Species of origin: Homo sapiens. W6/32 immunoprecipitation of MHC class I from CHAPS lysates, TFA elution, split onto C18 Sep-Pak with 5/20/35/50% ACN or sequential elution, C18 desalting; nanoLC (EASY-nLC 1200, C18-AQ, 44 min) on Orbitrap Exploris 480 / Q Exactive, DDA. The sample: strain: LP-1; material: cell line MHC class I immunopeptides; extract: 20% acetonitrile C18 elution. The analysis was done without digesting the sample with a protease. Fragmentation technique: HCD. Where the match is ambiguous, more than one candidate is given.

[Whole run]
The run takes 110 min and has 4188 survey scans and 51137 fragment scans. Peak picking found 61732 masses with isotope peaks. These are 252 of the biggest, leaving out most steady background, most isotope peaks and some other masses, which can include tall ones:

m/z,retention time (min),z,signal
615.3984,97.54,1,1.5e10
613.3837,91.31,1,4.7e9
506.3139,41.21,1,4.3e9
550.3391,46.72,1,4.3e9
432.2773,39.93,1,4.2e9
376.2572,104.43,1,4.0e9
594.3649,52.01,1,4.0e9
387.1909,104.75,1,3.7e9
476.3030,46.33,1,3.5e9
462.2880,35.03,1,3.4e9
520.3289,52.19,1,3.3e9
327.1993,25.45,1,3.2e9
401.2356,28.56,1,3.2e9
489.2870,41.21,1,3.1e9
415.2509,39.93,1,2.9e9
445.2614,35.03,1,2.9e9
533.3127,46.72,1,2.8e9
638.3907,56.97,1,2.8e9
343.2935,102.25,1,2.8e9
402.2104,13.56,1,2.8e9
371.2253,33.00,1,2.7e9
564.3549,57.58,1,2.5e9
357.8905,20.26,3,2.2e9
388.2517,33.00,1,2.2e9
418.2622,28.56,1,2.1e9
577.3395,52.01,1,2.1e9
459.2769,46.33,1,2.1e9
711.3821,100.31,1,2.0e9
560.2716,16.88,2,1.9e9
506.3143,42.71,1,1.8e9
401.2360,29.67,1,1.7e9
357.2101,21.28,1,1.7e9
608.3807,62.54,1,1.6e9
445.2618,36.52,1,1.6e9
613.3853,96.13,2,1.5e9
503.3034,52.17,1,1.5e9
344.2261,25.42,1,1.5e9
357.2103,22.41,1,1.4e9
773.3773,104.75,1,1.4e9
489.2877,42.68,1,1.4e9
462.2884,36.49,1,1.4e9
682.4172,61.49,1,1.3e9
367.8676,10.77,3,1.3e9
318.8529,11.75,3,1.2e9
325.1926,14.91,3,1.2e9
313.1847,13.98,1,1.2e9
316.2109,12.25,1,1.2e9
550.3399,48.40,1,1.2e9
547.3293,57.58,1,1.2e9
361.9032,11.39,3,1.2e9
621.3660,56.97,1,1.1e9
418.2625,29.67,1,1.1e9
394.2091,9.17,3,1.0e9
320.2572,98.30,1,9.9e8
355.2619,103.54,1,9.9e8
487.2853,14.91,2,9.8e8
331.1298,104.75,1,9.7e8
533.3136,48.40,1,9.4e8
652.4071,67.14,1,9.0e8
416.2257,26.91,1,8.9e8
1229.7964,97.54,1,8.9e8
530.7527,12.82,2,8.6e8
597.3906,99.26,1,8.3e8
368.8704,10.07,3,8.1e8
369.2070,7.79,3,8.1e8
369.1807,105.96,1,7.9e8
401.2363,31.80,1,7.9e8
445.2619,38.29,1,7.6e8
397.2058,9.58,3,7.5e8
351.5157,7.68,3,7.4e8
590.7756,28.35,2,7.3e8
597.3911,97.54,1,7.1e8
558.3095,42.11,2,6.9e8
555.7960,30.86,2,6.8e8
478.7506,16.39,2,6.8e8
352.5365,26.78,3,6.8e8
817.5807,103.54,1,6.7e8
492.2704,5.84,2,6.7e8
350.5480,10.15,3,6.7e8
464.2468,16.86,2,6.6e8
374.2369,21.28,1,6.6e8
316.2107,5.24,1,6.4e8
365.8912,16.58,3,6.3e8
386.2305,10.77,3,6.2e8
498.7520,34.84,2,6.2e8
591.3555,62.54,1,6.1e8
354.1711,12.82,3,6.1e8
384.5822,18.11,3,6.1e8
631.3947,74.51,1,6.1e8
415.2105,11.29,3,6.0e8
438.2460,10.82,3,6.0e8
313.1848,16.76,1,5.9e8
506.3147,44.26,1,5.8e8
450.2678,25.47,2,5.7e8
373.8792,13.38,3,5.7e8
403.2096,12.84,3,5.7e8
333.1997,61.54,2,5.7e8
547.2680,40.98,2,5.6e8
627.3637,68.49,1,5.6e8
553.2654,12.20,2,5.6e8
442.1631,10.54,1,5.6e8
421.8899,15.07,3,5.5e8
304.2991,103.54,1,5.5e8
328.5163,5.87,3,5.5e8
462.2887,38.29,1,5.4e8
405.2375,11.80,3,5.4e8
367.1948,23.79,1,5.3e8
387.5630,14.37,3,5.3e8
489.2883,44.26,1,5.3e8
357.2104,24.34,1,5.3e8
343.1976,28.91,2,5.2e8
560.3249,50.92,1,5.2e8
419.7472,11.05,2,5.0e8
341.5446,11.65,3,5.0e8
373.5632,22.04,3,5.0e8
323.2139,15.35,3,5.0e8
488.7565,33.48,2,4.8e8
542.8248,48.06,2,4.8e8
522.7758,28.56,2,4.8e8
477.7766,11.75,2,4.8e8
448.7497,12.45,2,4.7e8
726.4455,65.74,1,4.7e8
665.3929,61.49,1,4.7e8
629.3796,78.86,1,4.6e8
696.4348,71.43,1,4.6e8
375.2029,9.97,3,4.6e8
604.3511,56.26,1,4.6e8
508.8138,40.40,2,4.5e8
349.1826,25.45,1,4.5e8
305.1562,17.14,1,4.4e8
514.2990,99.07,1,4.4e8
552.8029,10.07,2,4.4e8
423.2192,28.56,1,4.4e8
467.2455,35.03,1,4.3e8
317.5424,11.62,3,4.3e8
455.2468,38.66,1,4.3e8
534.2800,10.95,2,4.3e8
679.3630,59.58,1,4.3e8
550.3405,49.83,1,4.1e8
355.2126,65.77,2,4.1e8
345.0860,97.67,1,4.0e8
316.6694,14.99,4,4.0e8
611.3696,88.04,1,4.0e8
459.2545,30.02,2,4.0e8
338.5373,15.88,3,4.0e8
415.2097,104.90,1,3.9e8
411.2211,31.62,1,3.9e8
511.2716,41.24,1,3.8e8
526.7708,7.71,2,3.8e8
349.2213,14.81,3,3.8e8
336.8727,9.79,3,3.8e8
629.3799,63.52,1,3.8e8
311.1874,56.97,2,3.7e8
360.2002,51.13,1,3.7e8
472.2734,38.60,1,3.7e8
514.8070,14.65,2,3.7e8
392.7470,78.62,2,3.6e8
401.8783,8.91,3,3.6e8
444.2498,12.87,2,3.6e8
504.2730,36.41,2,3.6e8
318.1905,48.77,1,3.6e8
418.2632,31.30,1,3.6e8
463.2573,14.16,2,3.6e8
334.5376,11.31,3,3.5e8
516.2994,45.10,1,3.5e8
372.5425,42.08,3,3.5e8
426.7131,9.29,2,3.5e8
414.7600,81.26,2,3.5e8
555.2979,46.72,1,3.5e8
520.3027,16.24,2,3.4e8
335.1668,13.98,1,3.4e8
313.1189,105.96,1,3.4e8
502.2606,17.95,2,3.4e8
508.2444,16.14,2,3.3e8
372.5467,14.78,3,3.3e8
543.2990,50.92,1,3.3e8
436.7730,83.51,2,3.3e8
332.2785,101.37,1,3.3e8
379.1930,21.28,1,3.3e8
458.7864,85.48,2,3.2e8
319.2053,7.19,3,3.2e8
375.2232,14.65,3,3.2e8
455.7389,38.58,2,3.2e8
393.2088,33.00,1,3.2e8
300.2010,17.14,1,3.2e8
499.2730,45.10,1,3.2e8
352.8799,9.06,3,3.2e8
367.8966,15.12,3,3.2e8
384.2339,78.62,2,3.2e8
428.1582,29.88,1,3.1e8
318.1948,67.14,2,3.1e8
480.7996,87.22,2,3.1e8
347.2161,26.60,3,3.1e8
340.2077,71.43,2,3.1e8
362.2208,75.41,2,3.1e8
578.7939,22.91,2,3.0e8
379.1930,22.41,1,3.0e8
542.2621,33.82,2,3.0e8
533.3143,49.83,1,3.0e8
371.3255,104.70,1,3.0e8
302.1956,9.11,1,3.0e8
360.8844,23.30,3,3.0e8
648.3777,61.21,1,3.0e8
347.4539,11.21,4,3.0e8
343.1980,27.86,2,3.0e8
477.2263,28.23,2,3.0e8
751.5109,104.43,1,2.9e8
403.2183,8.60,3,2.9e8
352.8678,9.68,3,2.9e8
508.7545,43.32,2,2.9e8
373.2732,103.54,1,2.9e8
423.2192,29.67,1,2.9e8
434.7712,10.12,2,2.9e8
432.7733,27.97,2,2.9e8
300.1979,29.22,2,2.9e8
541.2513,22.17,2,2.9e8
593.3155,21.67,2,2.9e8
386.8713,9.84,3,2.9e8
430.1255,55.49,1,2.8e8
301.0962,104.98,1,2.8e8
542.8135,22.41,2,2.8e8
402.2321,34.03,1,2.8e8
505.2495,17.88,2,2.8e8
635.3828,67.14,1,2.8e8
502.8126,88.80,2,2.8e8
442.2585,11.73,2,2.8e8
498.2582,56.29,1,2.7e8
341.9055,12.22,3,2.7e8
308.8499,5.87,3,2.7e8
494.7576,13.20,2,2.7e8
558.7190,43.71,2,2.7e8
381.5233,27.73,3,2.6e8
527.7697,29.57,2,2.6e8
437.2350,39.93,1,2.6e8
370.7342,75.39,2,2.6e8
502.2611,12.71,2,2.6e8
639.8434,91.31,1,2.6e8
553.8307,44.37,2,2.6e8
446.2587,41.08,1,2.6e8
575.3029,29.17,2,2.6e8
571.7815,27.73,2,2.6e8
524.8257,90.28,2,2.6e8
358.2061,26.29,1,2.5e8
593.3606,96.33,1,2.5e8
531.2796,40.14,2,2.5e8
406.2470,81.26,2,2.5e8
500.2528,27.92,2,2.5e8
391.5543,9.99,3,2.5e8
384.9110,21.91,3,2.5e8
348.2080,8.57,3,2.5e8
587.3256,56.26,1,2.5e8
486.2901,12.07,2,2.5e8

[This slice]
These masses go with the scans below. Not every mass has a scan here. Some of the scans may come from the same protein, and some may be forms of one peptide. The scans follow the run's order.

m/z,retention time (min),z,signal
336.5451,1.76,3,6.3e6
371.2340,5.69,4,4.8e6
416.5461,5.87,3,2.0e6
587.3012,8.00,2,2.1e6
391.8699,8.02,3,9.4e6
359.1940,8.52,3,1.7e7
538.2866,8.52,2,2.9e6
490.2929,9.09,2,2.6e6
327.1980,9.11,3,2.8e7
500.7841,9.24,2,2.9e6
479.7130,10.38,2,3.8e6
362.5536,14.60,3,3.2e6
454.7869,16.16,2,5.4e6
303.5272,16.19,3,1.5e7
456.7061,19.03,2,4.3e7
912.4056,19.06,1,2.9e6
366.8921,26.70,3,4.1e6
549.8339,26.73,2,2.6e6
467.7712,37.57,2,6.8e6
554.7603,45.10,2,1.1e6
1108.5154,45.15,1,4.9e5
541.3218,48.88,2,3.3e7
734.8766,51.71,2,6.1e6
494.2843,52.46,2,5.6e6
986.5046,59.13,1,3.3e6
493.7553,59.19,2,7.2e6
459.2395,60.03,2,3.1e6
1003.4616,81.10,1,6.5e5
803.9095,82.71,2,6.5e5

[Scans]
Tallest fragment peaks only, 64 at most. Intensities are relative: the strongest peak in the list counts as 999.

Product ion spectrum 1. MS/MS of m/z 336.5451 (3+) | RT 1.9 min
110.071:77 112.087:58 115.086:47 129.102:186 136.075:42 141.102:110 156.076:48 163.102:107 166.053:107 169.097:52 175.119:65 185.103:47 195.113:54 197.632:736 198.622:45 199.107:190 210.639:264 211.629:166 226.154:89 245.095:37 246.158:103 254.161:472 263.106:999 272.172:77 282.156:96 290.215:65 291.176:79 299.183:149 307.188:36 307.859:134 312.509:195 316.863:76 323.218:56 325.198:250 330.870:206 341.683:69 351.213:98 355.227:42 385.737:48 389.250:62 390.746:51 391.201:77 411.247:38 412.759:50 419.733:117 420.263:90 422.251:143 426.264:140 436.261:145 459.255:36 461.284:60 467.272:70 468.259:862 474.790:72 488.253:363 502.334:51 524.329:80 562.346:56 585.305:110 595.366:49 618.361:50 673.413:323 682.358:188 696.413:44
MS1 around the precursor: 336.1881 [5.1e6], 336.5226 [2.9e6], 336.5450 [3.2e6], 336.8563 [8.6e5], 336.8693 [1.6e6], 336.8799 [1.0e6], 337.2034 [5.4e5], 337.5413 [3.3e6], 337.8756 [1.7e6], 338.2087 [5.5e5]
Candidate sequences:
- RAAPALRPR, 0.90
Interpreted peaks:
ion	m/z
y2-H2O	254.161
p-NH3³⁺	330.870
b3	299.183
y8²⁺	426.264
b3-NH3	282.156
y4-NH3	524.329
y2	272.172
b5	467.272
y1	175.119
Imm-R-NH3	112.087
b6-H2O	562.346
y7²⁺	390.746
y5-NH3	595.366
b4²⁺	198.622
y6²⁺	355.227
y3-NH3	411.247
Looks chimeric with: APRPPPKPM(+15.99)/3 at m/z 336.19, with y1 166.053, b2 169.097, y2 263.106, b3 325.198, y3 391.201, b4 422.251, y4 488.253, y5 585.305, y6 682.358

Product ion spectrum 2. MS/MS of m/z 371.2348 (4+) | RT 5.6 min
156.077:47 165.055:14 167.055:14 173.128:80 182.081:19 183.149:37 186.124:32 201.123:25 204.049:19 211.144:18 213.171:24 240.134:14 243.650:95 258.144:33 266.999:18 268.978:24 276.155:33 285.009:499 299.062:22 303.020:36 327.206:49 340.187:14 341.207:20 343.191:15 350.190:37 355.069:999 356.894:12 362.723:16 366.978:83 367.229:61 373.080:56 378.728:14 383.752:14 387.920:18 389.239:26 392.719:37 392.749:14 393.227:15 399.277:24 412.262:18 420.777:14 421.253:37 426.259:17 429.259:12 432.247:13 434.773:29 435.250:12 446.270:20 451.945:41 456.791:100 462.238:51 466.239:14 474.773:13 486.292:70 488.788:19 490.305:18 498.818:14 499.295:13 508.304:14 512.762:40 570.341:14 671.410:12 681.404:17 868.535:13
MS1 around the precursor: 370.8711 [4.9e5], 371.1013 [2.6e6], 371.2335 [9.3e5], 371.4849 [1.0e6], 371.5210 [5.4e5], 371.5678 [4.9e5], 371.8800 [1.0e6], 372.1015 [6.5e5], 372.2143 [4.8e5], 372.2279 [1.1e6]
Candidate sequences:
- KLRGKDIGKPIEK, 0.99
Interpreted peaks:
ion	m/z
y4²⁺	243.650
p-NH3⁴⁺	366.978
y4	486.292
p-NH3⁴⁺+i	367.229
y6-H2O²⁺	327.206
y12³⁺	451.945
y2-H2O	258.144
y2	276.155
b8²⁺	434.773
y3	389.239
b6-NH3²⁺	341.207
b9-NH3²⁺	490.305
b8-NH3²⁺	426.259
b6-NH3	681.404
b9²⁺	498.818
y7²⁺	392.749
b8	868.535
y6	671.410

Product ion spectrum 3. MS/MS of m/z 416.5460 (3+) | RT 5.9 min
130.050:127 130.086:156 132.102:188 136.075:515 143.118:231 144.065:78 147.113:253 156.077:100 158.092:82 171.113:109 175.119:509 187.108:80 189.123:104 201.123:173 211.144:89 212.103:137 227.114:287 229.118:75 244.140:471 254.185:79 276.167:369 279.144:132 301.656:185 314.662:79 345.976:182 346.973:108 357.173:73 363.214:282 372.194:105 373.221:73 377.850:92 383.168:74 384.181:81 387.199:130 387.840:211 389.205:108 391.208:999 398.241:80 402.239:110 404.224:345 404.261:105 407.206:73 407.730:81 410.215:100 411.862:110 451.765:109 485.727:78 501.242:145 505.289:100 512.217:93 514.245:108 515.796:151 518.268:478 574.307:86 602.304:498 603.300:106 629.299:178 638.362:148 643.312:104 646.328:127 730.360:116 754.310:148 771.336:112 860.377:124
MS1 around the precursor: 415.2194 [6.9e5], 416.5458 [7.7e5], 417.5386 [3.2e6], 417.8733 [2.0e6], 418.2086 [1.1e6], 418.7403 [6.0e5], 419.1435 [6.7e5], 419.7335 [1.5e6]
Candidate sequences:
- SRFPNQNQTR, 0.99
Interpreted peaks:
ion	m/z
b3	391.208
y1	175.119
b5	602.304
y4	518.268
b2	244.140
y2	276.167
y3	404.224
b2-NH3	227.114
a3	363.214
b5²⁺	301.656
y5-NH3	629.299
y4-NH3	501.242
int(PN)	212.103
y3-NH3	387.199
y5	646.328
b6	730.360
a5	574.307
y1-NH3	158.092
y5-H2O²⁺	314.662
b6-NH3²⁺	357.173

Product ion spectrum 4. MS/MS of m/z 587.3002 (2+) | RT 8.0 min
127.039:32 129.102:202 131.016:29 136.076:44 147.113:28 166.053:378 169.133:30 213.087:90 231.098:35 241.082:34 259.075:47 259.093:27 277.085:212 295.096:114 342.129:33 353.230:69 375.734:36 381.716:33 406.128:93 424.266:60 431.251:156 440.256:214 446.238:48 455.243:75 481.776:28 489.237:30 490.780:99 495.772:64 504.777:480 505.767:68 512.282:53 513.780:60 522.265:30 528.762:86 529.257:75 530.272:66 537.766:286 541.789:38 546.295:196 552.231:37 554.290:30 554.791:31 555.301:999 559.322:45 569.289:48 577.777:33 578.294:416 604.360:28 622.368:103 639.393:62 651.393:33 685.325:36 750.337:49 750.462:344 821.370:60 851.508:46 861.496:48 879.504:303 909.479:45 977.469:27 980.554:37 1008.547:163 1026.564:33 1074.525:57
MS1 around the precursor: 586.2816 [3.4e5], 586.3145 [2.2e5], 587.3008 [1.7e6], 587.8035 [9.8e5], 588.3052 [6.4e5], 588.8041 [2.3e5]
Candidate sequences:
- VPRAPTKEEM(+15.99), 0.99
Interpreted peaks:
ion	m/z
p-CH4SO²⁺	555.301
b9²⁺	504.777
p-H2O²⁺	578.294
y1	166.053
b7	750.462
b8	879.504
y9²⁺	537.766
b8²⁺	440.256
y2-H2O	277.085
b9	1008.547
b8-H2O²⁺	431.251
y2	295.096
b6	622.368
y3-H2O	406.128
y9-H2O²⁺	528.762
y9-NH3²⁺	529.257
b3	353.230
y9-CH4SO²⁺	505.767
b9-H2O²⁺	495.772
y7	821.370
b4	424.266
y9	1074.525
y6	750.337
b8-H2O	861.496
a8	851.508
y4	552.231
a9	980.554
b7²⁺	375.734
y2-CH4SO	231.098
int(EE-H2O)	241.082
int(PRAPTK)	651.393
a2	169.133
y8²⁺	489.237
b6-H2O	604.360
int(EE)	259.093
y8	977.469

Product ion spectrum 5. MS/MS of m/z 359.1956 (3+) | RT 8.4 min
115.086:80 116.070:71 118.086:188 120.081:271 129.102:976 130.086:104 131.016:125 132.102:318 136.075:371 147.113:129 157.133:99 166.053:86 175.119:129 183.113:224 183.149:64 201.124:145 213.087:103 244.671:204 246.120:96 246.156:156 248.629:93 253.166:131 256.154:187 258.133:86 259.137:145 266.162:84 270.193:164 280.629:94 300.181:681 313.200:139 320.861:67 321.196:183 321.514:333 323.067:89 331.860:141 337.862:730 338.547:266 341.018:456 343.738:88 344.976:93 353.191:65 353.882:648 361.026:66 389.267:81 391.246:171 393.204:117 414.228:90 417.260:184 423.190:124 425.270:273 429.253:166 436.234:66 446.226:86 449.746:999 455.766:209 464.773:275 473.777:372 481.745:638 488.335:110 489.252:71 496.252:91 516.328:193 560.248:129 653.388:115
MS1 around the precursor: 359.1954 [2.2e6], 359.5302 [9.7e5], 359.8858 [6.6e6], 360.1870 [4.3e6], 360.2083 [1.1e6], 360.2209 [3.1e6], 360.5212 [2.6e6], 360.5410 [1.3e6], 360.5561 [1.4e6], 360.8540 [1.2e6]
Candidate sequences:
- IRFVHKEM(+15.99), 0.99
Interpreted peaks:
ion	m/z
y7-CH4SO²⁺	449.746
p-CH4SO³⁺	337.862
y7²⁺	481.745
Imm-F	120.081
b7²⁺	455.766
b4	516.328
b3	417.260
b6²⁺	391.246
b2	270.193
b2-NH3	253.166
y4	560.248
y3	423.190
b5	653.388
a4	488.335
y4²⁺	280.629
y4-CH4SO²⁺	248.629
y4-CH4SO	496.252
y1	166.053
a3	389.267
p-H2O³⁺	353.191

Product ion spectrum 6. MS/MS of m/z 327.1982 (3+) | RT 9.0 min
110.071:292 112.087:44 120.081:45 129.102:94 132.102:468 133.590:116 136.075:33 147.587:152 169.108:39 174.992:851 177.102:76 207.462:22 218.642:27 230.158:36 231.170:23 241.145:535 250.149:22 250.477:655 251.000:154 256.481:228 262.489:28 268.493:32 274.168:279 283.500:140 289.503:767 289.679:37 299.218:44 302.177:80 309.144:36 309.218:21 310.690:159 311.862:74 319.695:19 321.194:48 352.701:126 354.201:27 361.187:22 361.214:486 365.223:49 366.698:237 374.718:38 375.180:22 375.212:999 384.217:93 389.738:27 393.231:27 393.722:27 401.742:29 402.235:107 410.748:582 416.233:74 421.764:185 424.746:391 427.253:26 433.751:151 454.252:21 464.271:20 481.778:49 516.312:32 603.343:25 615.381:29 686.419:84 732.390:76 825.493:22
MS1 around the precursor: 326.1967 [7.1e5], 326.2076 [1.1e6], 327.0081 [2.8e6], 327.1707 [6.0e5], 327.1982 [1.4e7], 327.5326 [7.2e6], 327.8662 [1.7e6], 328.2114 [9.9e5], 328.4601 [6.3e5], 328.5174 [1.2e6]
Candidate sequences:
- HRAVREVL, 0.99
Interpreted peaks:
ion	m/z
b6²⁺	375.212
y1	132.102
b7²⁺	424.746
Imm-H	110.071
b6-NH3²⁺	366.698
y7²⁺	421.764
b5²⁺	310.690
b2²⁺	147.587
y6	686.419
b5-NH3²⁺	302.177
b6-NH3	732.390
b7-NH3²⁺	416.233
p-H2O³⁺	321.194
Imm-R-NH3	112.087
y4	516.312
y5	615.381
b5-NH3	603.343
y2	231.170
y4-NH3²⁺	250.149
y7-NH3	825.493
b4	464.271

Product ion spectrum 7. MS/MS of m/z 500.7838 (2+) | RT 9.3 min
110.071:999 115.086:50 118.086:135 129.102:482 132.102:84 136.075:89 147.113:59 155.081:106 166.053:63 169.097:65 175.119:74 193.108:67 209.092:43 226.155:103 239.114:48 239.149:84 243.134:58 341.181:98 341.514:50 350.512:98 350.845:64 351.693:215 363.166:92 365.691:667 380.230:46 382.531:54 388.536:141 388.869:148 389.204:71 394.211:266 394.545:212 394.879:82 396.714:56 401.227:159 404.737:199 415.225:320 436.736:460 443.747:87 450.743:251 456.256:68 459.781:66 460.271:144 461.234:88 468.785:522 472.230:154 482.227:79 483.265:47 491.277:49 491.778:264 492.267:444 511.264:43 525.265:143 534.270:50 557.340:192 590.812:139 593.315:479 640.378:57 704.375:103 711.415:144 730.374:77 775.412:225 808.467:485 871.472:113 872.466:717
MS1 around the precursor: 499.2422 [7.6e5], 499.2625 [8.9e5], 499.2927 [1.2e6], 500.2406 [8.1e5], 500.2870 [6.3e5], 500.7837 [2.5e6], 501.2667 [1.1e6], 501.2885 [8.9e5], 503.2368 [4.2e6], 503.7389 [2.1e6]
Candidate sequences: no peptide assigned

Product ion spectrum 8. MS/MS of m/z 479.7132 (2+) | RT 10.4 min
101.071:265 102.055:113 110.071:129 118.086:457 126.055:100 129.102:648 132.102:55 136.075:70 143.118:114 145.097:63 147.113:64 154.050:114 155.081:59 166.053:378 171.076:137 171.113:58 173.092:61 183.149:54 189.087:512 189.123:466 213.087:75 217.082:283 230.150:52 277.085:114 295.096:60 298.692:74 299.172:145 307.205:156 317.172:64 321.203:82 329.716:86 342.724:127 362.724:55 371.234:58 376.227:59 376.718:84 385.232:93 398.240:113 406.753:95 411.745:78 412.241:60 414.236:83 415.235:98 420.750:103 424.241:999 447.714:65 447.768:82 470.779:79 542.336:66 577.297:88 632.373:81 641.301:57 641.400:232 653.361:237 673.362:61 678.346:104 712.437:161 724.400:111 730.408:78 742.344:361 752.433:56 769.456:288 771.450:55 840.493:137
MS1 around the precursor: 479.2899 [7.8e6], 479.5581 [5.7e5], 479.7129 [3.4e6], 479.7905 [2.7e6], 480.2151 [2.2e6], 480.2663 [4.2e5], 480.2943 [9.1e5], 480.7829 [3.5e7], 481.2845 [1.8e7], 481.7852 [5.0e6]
Candidate sequences:
- SETKAFEM(+15.99), 0.99
Interpreted peaks:
ion	m/z
a2	189.087
y1	166.053
y6	742.344
b2	217.082
y2-H2O	277.085
Imm-E	102.055
y6-CH4SO	678.346
y5-CH4SO	577.297
p-CH4SO²⁺	447.714
y2	295.096
y5	641.301

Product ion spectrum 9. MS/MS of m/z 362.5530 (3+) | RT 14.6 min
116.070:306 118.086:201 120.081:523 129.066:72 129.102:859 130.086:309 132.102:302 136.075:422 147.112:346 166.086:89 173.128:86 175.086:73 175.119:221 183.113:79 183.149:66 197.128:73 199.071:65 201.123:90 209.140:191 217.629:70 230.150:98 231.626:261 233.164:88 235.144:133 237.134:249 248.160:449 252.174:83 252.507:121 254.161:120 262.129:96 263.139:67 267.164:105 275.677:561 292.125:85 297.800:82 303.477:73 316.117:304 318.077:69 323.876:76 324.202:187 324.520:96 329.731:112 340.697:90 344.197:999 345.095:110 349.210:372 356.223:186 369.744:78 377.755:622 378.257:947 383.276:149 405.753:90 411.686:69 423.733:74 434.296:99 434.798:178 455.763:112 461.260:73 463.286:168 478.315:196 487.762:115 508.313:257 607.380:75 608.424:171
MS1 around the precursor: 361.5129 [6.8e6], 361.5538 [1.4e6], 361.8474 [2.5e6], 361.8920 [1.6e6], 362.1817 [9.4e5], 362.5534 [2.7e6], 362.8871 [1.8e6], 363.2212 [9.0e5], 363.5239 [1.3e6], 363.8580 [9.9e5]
Candidate sequences:
- HVKNVFITK, 0.99
Interpreted peaks:
ion	m/z
y1-H2O	129.102
Imm-F	120.081
y2	248.160
y1	147.112
y1-NH3	130.086
y2-NH3²⁺	116.070
b4-NH3²⁺	231.626
y4	508.313
b2	237.134
a2	209.140
y2-H2O	230.150
y5	607.380
b4-H2O	461.260

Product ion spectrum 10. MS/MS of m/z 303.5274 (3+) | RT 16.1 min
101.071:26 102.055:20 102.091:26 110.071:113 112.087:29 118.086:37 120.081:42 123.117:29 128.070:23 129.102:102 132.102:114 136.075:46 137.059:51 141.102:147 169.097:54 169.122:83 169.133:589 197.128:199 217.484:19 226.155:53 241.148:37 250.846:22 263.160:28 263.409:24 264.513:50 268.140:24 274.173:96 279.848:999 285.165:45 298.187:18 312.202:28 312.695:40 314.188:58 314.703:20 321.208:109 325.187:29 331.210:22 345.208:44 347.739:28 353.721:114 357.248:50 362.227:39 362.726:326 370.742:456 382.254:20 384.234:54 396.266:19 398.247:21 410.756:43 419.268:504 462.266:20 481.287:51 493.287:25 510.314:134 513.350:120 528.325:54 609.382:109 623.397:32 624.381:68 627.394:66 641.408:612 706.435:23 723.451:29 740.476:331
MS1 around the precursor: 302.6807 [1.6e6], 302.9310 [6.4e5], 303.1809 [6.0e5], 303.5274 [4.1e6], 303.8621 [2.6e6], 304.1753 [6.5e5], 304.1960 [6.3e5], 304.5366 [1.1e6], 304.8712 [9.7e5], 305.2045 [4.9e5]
Candidate sequences:
- APVQRPKL, 0.99
Interpreted peaks:
ion	m/z
y7³⁺	279.848
y5	641.408
int(PV-CO)	169.133
y7²⁺	419.268
y6²⁺	370.742
y6	740.476
int(PV)	197.128
a2	141.102
int(QRPK)	510.314
y4	513.350
y1	132.102
y5²⁺	321.208
y5-NH3	624.381
int(VQR)	384.234
b2	169.097
int(PK)	226.155
int(PVQR)	481.287
y3	357.248
int(QR)	285.165
y7-NH3²⁺	410.756
y5-NH3²⁺	312.695
y6-NH3²⁺	362.227
Imm-R-NH3	112.087
y6-NH3	723.451
int(PVQ)	325.187
Imm-Q	101.071
int(PVQRPK)	706.435
int(RPK)	382.254

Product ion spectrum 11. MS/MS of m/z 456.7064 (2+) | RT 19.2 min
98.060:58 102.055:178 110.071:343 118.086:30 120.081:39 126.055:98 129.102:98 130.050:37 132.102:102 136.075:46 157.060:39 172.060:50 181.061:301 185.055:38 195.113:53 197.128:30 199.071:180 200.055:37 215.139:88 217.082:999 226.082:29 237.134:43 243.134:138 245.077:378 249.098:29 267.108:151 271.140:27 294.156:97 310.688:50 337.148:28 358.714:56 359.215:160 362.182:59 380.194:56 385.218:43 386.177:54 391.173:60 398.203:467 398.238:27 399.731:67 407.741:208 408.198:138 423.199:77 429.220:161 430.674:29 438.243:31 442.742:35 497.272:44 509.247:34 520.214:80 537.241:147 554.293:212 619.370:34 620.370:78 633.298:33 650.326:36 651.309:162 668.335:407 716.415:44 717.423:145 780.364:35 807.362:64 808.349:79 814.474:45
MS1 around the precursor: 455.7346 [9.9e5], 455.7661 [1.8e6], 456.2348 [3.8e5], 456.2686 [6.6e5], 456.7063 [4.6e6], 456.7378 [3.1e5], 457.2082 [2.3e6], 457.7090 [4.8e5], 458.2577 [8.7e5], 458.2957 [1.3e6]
Candidate sequences:
- DENGVHEL, 0.99
Interpreted peaks:
ion	m/z
a2	217.082
y3	398.203
y6	668.335
b2	245.077
Imm-H	110.071
y5	554.293
Imm-E	102.055
y6-NH3	651.309
int(HE)	267.108
int(NGVH)	408.198
y2-H2O	243.134
y1	132.102
int(GVH)	294.156
int(GVHE)	423.199
y3-H2O	380.194
y4	497.272
int(VH)	237.134
y6-H2O	650.326
int(HE-H2O)	249.098
int(NGV)	271.140

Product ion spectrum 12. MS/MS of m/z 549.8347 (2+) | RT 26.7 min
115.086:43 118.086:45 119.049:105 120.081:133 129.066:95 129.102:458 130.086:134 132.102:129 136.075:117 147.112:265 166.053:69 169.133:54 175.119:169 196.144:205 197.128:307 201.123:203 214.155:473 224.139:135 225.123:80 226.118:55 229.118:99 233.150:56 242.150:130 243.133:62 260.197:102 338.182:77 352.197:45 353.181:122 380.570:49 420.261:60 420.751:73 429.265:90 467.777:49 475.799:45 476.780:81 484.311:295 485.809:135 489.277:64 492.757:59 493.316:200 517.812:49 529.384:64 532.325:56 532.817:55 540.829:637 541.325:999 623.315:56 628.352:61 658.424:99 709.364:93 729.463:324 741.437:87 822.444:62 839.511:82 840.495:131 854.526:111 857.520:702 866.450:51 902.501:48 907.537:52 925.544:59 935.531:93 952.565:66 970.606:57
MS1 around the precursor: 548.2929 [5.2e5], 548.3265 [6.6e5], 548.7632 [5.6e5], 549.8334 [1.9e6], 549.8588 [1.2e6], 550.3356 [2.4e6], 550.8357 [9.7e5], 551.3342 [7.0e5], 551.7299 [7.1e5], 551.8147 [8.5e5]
Candidate sequences:
- QIQAERILK, 0.99
Interpreted peaks:
ion	m/z
p-NH3²⁺	541.325
y7	857.520
p-H2O²⁺	540.829
a2	214.155
y1-H2O	129.102
y6	729.463
y1	147.112
y8²⁺	485.809
b2-H2O	224.139
y1-NH3	130.086
y7-NH3	840.495
b2	242.150
b3-NH3	353.181
y2	260.197
y5	658.424
b8-NH3	935.531
b6-NH3	709.364
y7²⁺	429.265
y7-H2O	839.511
b8²⁺	476.780
b2-NH3	225.123
y7-NH3²⁺	420.751
b8	952.565
y4	529.384
b7-NH3	822.444
y7-H2O²⁺	420.261
y8	970.606
b8-H2O²⁺	467.777
b3-H2O	352.197

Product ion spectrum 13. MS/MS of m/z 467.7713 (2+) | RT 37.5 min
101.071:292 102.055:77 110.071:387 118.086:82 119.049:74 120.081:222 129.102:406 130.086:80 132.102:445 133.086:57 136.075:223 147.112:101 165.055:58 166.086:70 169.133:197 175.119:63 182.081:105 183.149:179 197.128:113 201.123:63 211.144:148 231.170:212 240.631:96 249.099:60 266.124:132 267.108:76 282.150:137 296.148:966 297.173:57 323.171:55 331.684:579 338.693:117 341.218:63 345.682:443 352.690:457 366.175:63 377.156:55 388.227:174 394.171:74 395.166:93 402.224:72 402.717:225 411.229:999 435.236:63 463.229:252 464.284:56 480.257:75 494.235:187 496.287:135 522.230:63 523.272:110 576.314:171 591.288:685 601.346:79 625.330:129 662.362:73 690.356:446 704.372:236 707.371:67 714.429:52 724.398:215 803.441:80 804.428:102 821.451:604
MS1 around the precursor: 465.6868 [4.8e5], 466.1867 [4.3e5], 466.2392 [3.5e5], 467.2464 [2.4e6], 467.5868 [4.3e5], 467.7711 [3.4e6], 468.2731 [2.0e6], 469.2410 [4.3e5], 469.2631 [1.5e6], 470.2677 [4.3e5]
Candidate sequences:
- IPVEHQVL, 0.99
Interpreted peaks:
ion	m/z
y7²⁺	411.229
int(PVEHQ)	591.288
y7	821.451
b6²⁺	352.690
int(PVEHQV)	690.356
y1	132.102
Imm-H	110.071
Imm-Q	101.071
int(PVEH)	463.229
b6	704.372
y7-NH3²⁺	402.717
y6	724.398
y2	231.170
int(VEHQ)	494.235
a2	183.149
b5	576.314
b2	211.144
y4	496.287
y5	625.330
y7-NH3	804.428
int(EHQ)	395.166
b7	803.441
Imm-E	102.055
b7²⁺	402.224
y6-NH3	707.371
y3-H2O	341.218
int(VEH)	366.175
int(EHQ-H2O)	377.156

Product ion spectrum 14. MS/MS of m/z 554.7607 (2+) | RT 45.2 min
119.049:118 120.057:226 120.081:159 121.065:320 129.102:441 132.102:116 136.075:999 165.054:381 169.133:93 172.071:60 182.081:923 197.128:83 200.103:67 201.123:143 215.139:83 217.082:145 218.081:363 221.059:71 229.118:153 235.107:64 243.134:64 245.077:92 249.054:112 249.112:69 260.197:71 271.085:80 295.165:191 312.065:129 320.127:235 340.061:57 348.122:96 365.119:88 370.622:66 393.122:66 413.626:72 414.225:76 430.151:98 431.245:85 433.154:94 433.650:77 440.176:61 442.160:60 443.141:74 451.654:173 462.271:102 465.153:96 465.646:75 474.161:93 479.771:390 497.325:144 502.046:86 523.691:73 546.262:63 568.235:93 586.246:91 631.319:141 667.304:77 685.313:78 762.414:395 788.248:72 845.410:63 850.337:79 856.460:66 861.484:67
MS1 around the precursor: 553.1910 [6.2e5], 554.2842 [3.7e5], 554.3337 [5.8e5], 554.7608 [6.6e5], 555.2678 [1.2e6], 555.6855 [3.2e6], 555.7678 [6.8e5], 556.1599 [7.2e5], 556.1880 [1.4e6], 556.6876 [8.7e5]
Candidate sequences:
- EEAQQVELY, 0.99
Interpreted peaks:
ion	m/z
Imm-Y	136.075
y1	182.081
y2	295.165
b5-H2O	568.235
b5	586.246
b6	685.313
b6-H2O	667.304
b4-H2O	440.176

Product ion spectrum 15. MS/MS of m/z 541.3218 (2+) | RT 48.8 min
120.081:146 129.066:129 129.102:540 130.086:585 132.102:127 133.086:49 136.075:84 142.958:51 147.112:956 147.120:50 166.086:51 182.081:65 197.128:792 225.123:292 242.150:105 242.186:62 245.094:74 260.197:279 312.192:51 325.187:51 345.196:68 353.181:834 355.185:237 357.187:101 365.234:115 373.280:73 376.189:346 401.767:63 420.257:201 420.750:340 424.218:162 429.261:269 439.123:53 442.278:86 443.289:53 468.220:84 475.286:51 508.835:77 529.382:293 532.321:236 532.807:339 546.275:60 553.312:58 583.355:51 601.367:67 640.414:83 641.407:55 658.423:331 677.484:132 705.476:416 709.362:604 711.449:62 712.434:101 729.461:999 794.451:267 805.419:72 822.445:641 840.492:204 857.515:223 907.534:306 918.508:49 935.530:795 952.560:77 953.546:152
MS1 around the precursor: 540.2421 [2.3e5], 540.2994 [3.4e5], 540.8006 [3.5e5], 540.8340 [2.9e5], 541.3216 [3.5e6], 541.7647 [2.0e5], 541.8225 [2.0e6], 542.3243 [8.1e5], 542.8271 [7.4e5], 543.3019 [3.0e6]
Relative to scan 12, this peptide measures about 17.03 Da lighter. Shared peaks include that scan's y1, y2, y4, y5, y6, y7 and y7²⁺. Shifted by that mass: that scan's b2 to 225.123, b8 to 935.530.
Candidate sequences:
- (-17.03)-QIQAERILK, 0.99
Interpreted peaks:
ion	m/z
y6	729.461
y1	147.112
b3	353.181
b8	935.530
a2	197.128
b7	822.445
b6	709.362
y1-NH3	130.086
y1-H2O	129.102
y7-NH3²⁺	420.750
p-NH3²⁺	532.807
y5	658.423
a8	907.534
y4	529.382
b2	225.123
y2	260.197
y7²⁺	429.261
a7	794.451
b6²⁺	355.185
p-H2O²⁺	532.321
y7	857.515
y7-NH3	840.492
y7-H2O²⁺	420.257
b4	424.218
y6²⁺	365.234
int(IQ)	242.150
y6-NH3	712.434
int(AER)	357.187
y5-H2O	640.414
y3	373.280
b7-NH3	805.419
y6-H2O	711.449
y2-H2O	242.186
a3	325.187
b8-NH3	918.508

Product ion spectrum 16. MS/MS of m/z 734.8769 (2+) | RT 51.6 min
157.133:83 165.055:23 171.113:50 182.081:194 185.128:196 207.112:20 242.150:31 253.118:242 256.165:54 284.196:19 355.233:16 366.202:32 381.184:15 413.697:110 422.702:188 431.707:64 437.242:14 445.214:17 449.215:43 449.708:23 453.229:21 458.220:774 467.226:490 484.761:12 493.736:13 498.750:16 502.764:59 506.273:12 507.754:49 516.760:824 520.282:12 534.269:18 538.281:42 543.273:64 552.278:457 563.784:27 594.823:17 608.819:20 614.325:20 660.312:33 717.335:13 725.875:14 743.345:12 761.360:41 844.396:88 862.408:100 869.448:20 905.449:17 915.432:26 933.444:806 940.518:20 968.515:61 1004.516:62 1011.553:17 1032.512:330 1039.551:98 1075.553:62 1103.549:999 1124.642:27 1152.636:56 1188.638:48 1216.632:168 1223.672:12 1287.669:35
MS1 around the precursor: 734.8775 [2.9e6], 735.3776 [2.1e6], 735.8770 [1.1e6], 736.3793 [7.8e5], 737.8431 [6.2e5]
Candidate sequences:
- RLM(+15.99)NETTAVALAY, 0.99
Interpreted peaks:
ion	m/z
b10	1103.549
b9²⁺	516.760
b8	933.444
b8-H2O²⁺	458.220
b8²⁺	467.226
b10²⁺	552.278
b9	1032.512
y2	253.118
int(AL)	185.128
y1	182.081
b7-H2O²⁺	422.702
b11	1216.632
b7	862.408
b10-CH4SO	1039.551
b7-H2O	844.396
int(AL-CO)	157.133
b7²⁺	431.707
b10-H2O²⁺	543.273
a9	1004.516
a10	1075.553
b9-CH4SO	968.515
b11-CH4SO	1152.636
int(ALA)	256.165
int(AV)	171.113
b9-H2O²⁺	507.754
a11	1188.638
b6	761.360
b12	1287.669
b5	660.312
y3	366.202
int(AVA)	242.150
b8-H2O	915.432
b11²⁺	608.819
b8-CH4SO	869.448
int(VAL)	284.196
a8	905.449
int(AVAL)	355.233
b6²⁺	381.184
p-H2O²⁺	725.875
y4	437.242
b12-CH4SO	1223.672
b6-H2O	743.345

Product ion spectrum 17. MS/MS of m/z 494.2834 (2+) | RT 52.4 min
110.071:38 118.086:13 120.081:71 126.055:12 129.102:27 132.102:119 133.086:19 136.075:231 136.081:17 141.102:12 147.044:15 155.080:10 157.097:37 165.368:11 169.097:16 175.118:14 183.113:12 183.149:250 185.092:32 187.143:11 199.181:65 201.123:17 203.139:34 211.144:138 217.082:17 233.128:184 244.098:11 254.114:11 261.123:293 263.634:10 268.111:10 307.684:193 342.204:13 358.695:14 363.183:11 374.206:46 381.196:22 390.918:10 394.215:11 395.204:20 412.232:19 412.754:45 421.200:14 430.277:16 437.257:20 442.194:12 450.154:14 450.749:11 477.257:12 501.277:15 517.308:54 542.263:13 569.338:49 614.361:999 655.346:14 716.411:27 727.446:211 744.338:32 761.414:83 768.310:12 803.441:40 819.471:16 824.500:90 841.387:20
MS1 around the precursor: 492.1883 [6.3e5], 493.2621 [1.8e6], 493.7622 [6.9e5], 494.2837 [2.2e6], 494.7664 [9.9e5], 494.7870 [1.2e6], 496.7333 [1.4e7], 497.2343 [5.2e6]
Candidate sequences:
- YPLPSARAL, 0.99
Interpreted peaks:
ion	m/z
y6	614.361
b2	261.123
int(PL-CO)	183.149
Imm-Y	136.075
y7	727.446
y6²⁺	307.684
a2	233.128
int(PL)	211.144
y1	132.102
y8	824.500
y5	517.308
b3	374.206
y8²⁺	412.754
int(PS-CO)	157.097
y2	203.139
int(PS)	185.092
int(PSAR)	412.232
y4	430.277

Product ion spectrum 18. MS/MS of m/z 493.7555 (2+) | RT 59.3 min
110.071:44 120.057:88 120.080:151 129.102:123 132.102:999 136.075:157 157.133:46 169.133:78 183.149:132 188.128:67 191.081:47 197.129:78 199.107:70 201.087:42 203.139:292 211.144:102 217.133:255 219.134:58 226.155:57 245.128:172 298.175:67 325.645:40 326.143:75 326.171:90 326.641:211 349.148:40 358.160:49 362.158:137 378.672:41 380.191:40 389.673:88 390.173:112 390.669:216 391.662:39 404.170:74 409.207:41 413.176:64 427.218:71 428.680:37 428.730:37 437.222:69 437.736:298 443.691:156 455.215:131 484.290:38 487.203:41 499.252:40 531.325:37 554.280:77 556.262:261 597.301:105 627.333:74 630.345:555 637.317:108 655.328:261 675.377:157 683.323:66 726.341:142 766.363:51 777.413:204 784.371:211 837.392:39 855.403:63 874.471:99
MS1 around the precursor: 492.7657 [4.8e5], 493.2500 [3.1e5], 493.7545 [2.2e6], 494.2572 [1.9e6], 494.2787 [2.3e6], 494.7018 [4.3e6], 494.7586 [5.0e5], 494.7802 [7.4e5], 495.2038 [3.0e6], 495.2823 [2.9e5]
Candidate sequences:
- TPVEEVEAL, 0.99
Interpreted peaks:
ion	m/z
y1	132.102
y2	203.139
b6	655.328
b5	556.262
b7	784.371
int(PVEE)	455.215
b6-H2O	637.317
int(PVE)	326.171
int(PVEEV)	554.280
a6	627.333
b4	427.218
b2	199.107
b3	298.175
int(PVEEVE)	683.323
b8	855.403
b7-H2O	766.363
int(VEE)	358.160
b4-H2O	409.207
int(EEVE)	487.203
b8-H2O	837.392

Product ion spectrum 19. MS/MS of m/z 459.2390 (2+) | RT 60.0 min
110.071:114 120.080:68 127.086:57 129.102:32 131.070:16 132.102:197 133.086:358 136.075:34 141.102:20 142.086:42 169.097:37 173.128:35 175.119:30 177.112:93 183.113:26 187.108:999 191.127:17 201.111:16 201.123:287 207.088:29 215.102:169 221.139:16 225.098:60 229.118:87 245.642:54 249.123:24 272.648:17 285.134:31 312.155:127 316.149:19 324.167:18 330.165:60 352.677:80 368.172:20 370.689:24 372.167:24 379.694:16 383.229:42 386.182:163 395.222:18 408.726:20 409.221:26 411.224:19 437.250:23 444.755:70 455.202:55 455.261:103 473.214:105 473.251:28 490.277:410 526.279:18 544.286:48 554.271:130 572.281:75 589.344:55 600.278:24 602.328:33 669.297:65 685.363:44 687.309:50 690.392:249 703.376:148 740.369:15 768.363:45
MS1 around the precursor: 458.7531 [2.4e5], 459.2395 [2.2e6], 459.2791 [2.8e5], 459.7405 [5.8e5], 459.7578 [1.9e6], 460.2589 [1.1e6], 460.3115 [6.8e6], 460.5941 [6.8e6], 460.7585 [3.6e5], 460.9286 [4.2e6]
Candidate sequences:
- DVTFHSVL, 0.99
Interpreted peaks:
ion	m/z
a2	187.108
y1	132.102
b2	215.102
int(TFH)	386.182
y6	703.376
Imm-H	110.071
int(TFHS)	473.214
y4	455.261
a5	572.281
Imm-F	120.080
b6-H2O	669.297
b6	687.309
b7-H2O	768.363
y6-H2O	685.363
y5	602.328
b5	600.278
int(FHS)	372.167
y4-H2O	437.250
int(TFH-H2O)	368.172
b3	316.149
int(HSV)	324.167

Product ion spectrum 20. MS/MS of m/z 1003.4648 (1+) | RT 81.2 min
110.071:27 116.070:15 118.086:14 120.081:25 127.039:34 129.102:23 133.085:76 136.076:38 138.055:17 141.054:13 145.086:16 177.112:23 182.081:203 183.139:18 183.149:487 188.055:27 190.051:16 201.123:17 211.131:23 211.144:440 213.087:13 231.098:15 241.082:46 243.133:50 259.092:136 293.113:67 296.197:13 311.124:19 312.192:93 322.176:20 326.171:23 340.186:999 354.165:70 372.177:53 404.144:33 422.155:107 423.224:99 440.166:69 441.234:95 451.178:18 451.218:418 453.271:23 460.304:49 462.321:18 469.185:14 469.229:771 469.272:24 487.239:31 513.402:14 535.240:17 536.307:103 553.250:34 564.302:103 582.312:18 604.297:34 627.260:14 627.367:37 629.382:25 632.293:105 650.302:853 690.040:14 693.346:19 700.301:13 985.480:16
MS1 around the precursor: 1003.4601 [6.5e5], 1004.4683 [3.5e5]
Candidate sequences:
- (-17.03)-QEIPLEEY, 0.99
Interpreted peaks:
ion	m/z
int(EIP)	340.186
y5	650.302
int(PLEE)	469.229
b4	451.218
y1	182.081
y3-H2O	422.155
y5-H2O	632.293
b5	564.302
a5	536.307
a4	423.224
b3	354.165
y3	440.166
y2-H2O	293.113
int(LEE)	372.177
b2	241.082
Imm-Y	136.076
y4	553.250
int(EIPL)	453.271
a3	326.171
int(EIP-H2O)	322.176
y2	311.124
b6	693.346
y4-H2O	535.240
a2	213.087

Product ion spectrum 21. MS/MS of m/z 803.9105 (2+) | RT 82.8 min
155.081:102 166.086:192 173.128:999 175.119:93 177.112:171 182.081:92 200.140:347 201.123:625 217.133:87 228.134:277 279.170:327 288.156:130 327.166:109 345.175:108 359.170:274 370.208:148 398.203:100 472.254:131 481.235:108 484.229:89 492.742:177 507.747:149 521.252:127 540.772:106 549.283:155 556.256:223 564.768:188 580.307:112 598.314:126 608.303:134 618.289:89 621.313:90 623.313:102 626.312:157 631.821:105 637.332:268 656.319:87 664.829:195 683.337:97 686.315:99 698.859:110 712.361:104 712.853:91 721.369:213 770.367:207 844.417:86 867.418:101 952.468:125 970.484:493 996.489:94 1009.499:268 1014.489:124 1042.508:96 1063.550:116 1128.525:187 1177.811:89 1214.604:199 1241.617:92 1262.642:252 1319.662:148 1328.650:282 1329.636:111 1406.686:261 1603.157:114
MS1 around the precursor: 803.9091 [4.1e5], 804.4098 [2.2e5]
Candidate sequences:
- SISGPGVDKEPFNLF, 0.99
Interpreted peaks:
ion	m/z
a2	173.128
b2	201.123
b10	970.484
int(NL-CO)	200.140
y2	279.170
b13	1328.650
int(NL)	228.134
int(PFN)	359.170
y5	637.332
y8	1009.499
y13	1406.686
y11	1262.642
b14²⁺	721.369
b12	1214.604
b13²⁺	664.829
y1	166.086
int(PGVDKE)	626.312
y12	1319.662
int(PFNL)	472.254
b3	288.156
b7	598.314
b10-H2O	952.468
b7-H2O	580.307
b4-H2O	327.166
b6-H2O	481.235
b4	345.175
y11²⁺	631.821
b14-H2O²⁺	712.361
int(GP)	155.081
y11-NH3²⁺	623.313
b14-NH3²⁺	712.853
b13-NH3²⁺	656.319

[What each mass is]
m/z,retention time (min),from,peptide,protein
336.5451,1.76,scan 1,RAAPALRPR,LAMC1
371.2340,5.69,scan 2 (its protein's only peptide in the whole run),KLRGKDIGKPIEK,EDF1 (rests on one peptide)
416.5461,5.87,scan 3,SRFPNQNQTR,COX6B1
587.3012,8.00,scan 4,VPRAPTKEEM(+15.99),ASPM
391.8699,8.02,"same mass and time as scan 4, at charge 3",VPRAPTKEEM(+15.99),ASPM
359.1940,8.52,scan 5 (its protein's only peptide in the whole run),IRFVHKEM(+15.99),ECHDC1 (rests on one peptide)
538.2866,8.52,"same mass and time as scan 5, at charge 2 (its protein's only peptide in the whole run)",IRFVHKEM(+15.99),ECHDC1 (rests on one peptide)
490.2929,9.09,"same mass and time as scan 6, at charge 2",HRAVREVL,FRMD8
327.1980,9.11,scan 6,HRAVREVL,FRMD8
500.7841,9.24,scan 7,unknown,-
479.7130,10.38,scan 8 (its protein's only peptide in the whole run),SETKAFEM(+15.99),ATP10D (rests on one peptide)
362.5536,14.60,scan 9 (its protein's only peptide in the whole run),HVKNVFITK,ENPP4 (rests on one peptide)
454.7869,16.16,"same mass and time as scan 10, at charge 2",APVQRPKL,FRMD8
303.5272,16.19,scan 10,APVQRPKL,FRMD8
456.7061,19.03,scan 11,DENGVHEL,UAP1
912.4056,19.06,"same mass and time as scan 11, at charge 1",DENGVHEL,UAP1
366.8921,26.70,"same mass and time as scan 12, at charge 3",QIQAERILK,UAP1
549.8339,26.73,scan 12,QIQAERILK,UAP1
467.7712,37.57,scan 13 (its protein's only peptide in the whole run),IPVEHQVL,SCAMP4 (rests on one peptide)
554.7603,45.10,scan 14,EEAQQVELY,UAP1
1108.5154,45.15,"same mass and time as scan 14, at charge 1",EEAQQVELY,UAP1
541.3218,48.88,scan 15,(-17.03)-QIQAERILK,UAP1
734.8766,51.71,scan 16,RLM(+15.99)NETTAVALAY,HSPA4 (or a close relative)
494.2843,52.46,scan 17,YPLPSARAL,DNAJB14
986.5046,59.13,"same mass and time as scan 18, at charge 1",TPVEEVEAL,LARP4B
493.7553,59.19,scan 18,TPVEEVEAL,LARP4B
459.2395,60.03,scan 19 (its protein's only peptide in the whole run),DVTFHSVL,N4BP2L1 (rests on one peptide)
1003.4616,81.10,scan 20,(-17.03)-QEIPLEEY,GTF2H2C (or a close relative)
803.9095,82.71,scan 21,SISGPGVDKEPFNLF,"DSC1, a contaminant"

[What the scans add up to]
- Scans 6 and 10: 2 peptides of FERM domain-containing protein 8 (FRMD8, Q9BZ67). These scans cover residues 58-65 and 396-403 of its 464 residues.
- Scans 11, 12, 14 and 15: 3 peptides of UDP-N-acetylhexosamine pyrophosphorylase (UAP1, Q16222). These scans cover residues 26-34, 137-145 and 510-517 of its 522 residues.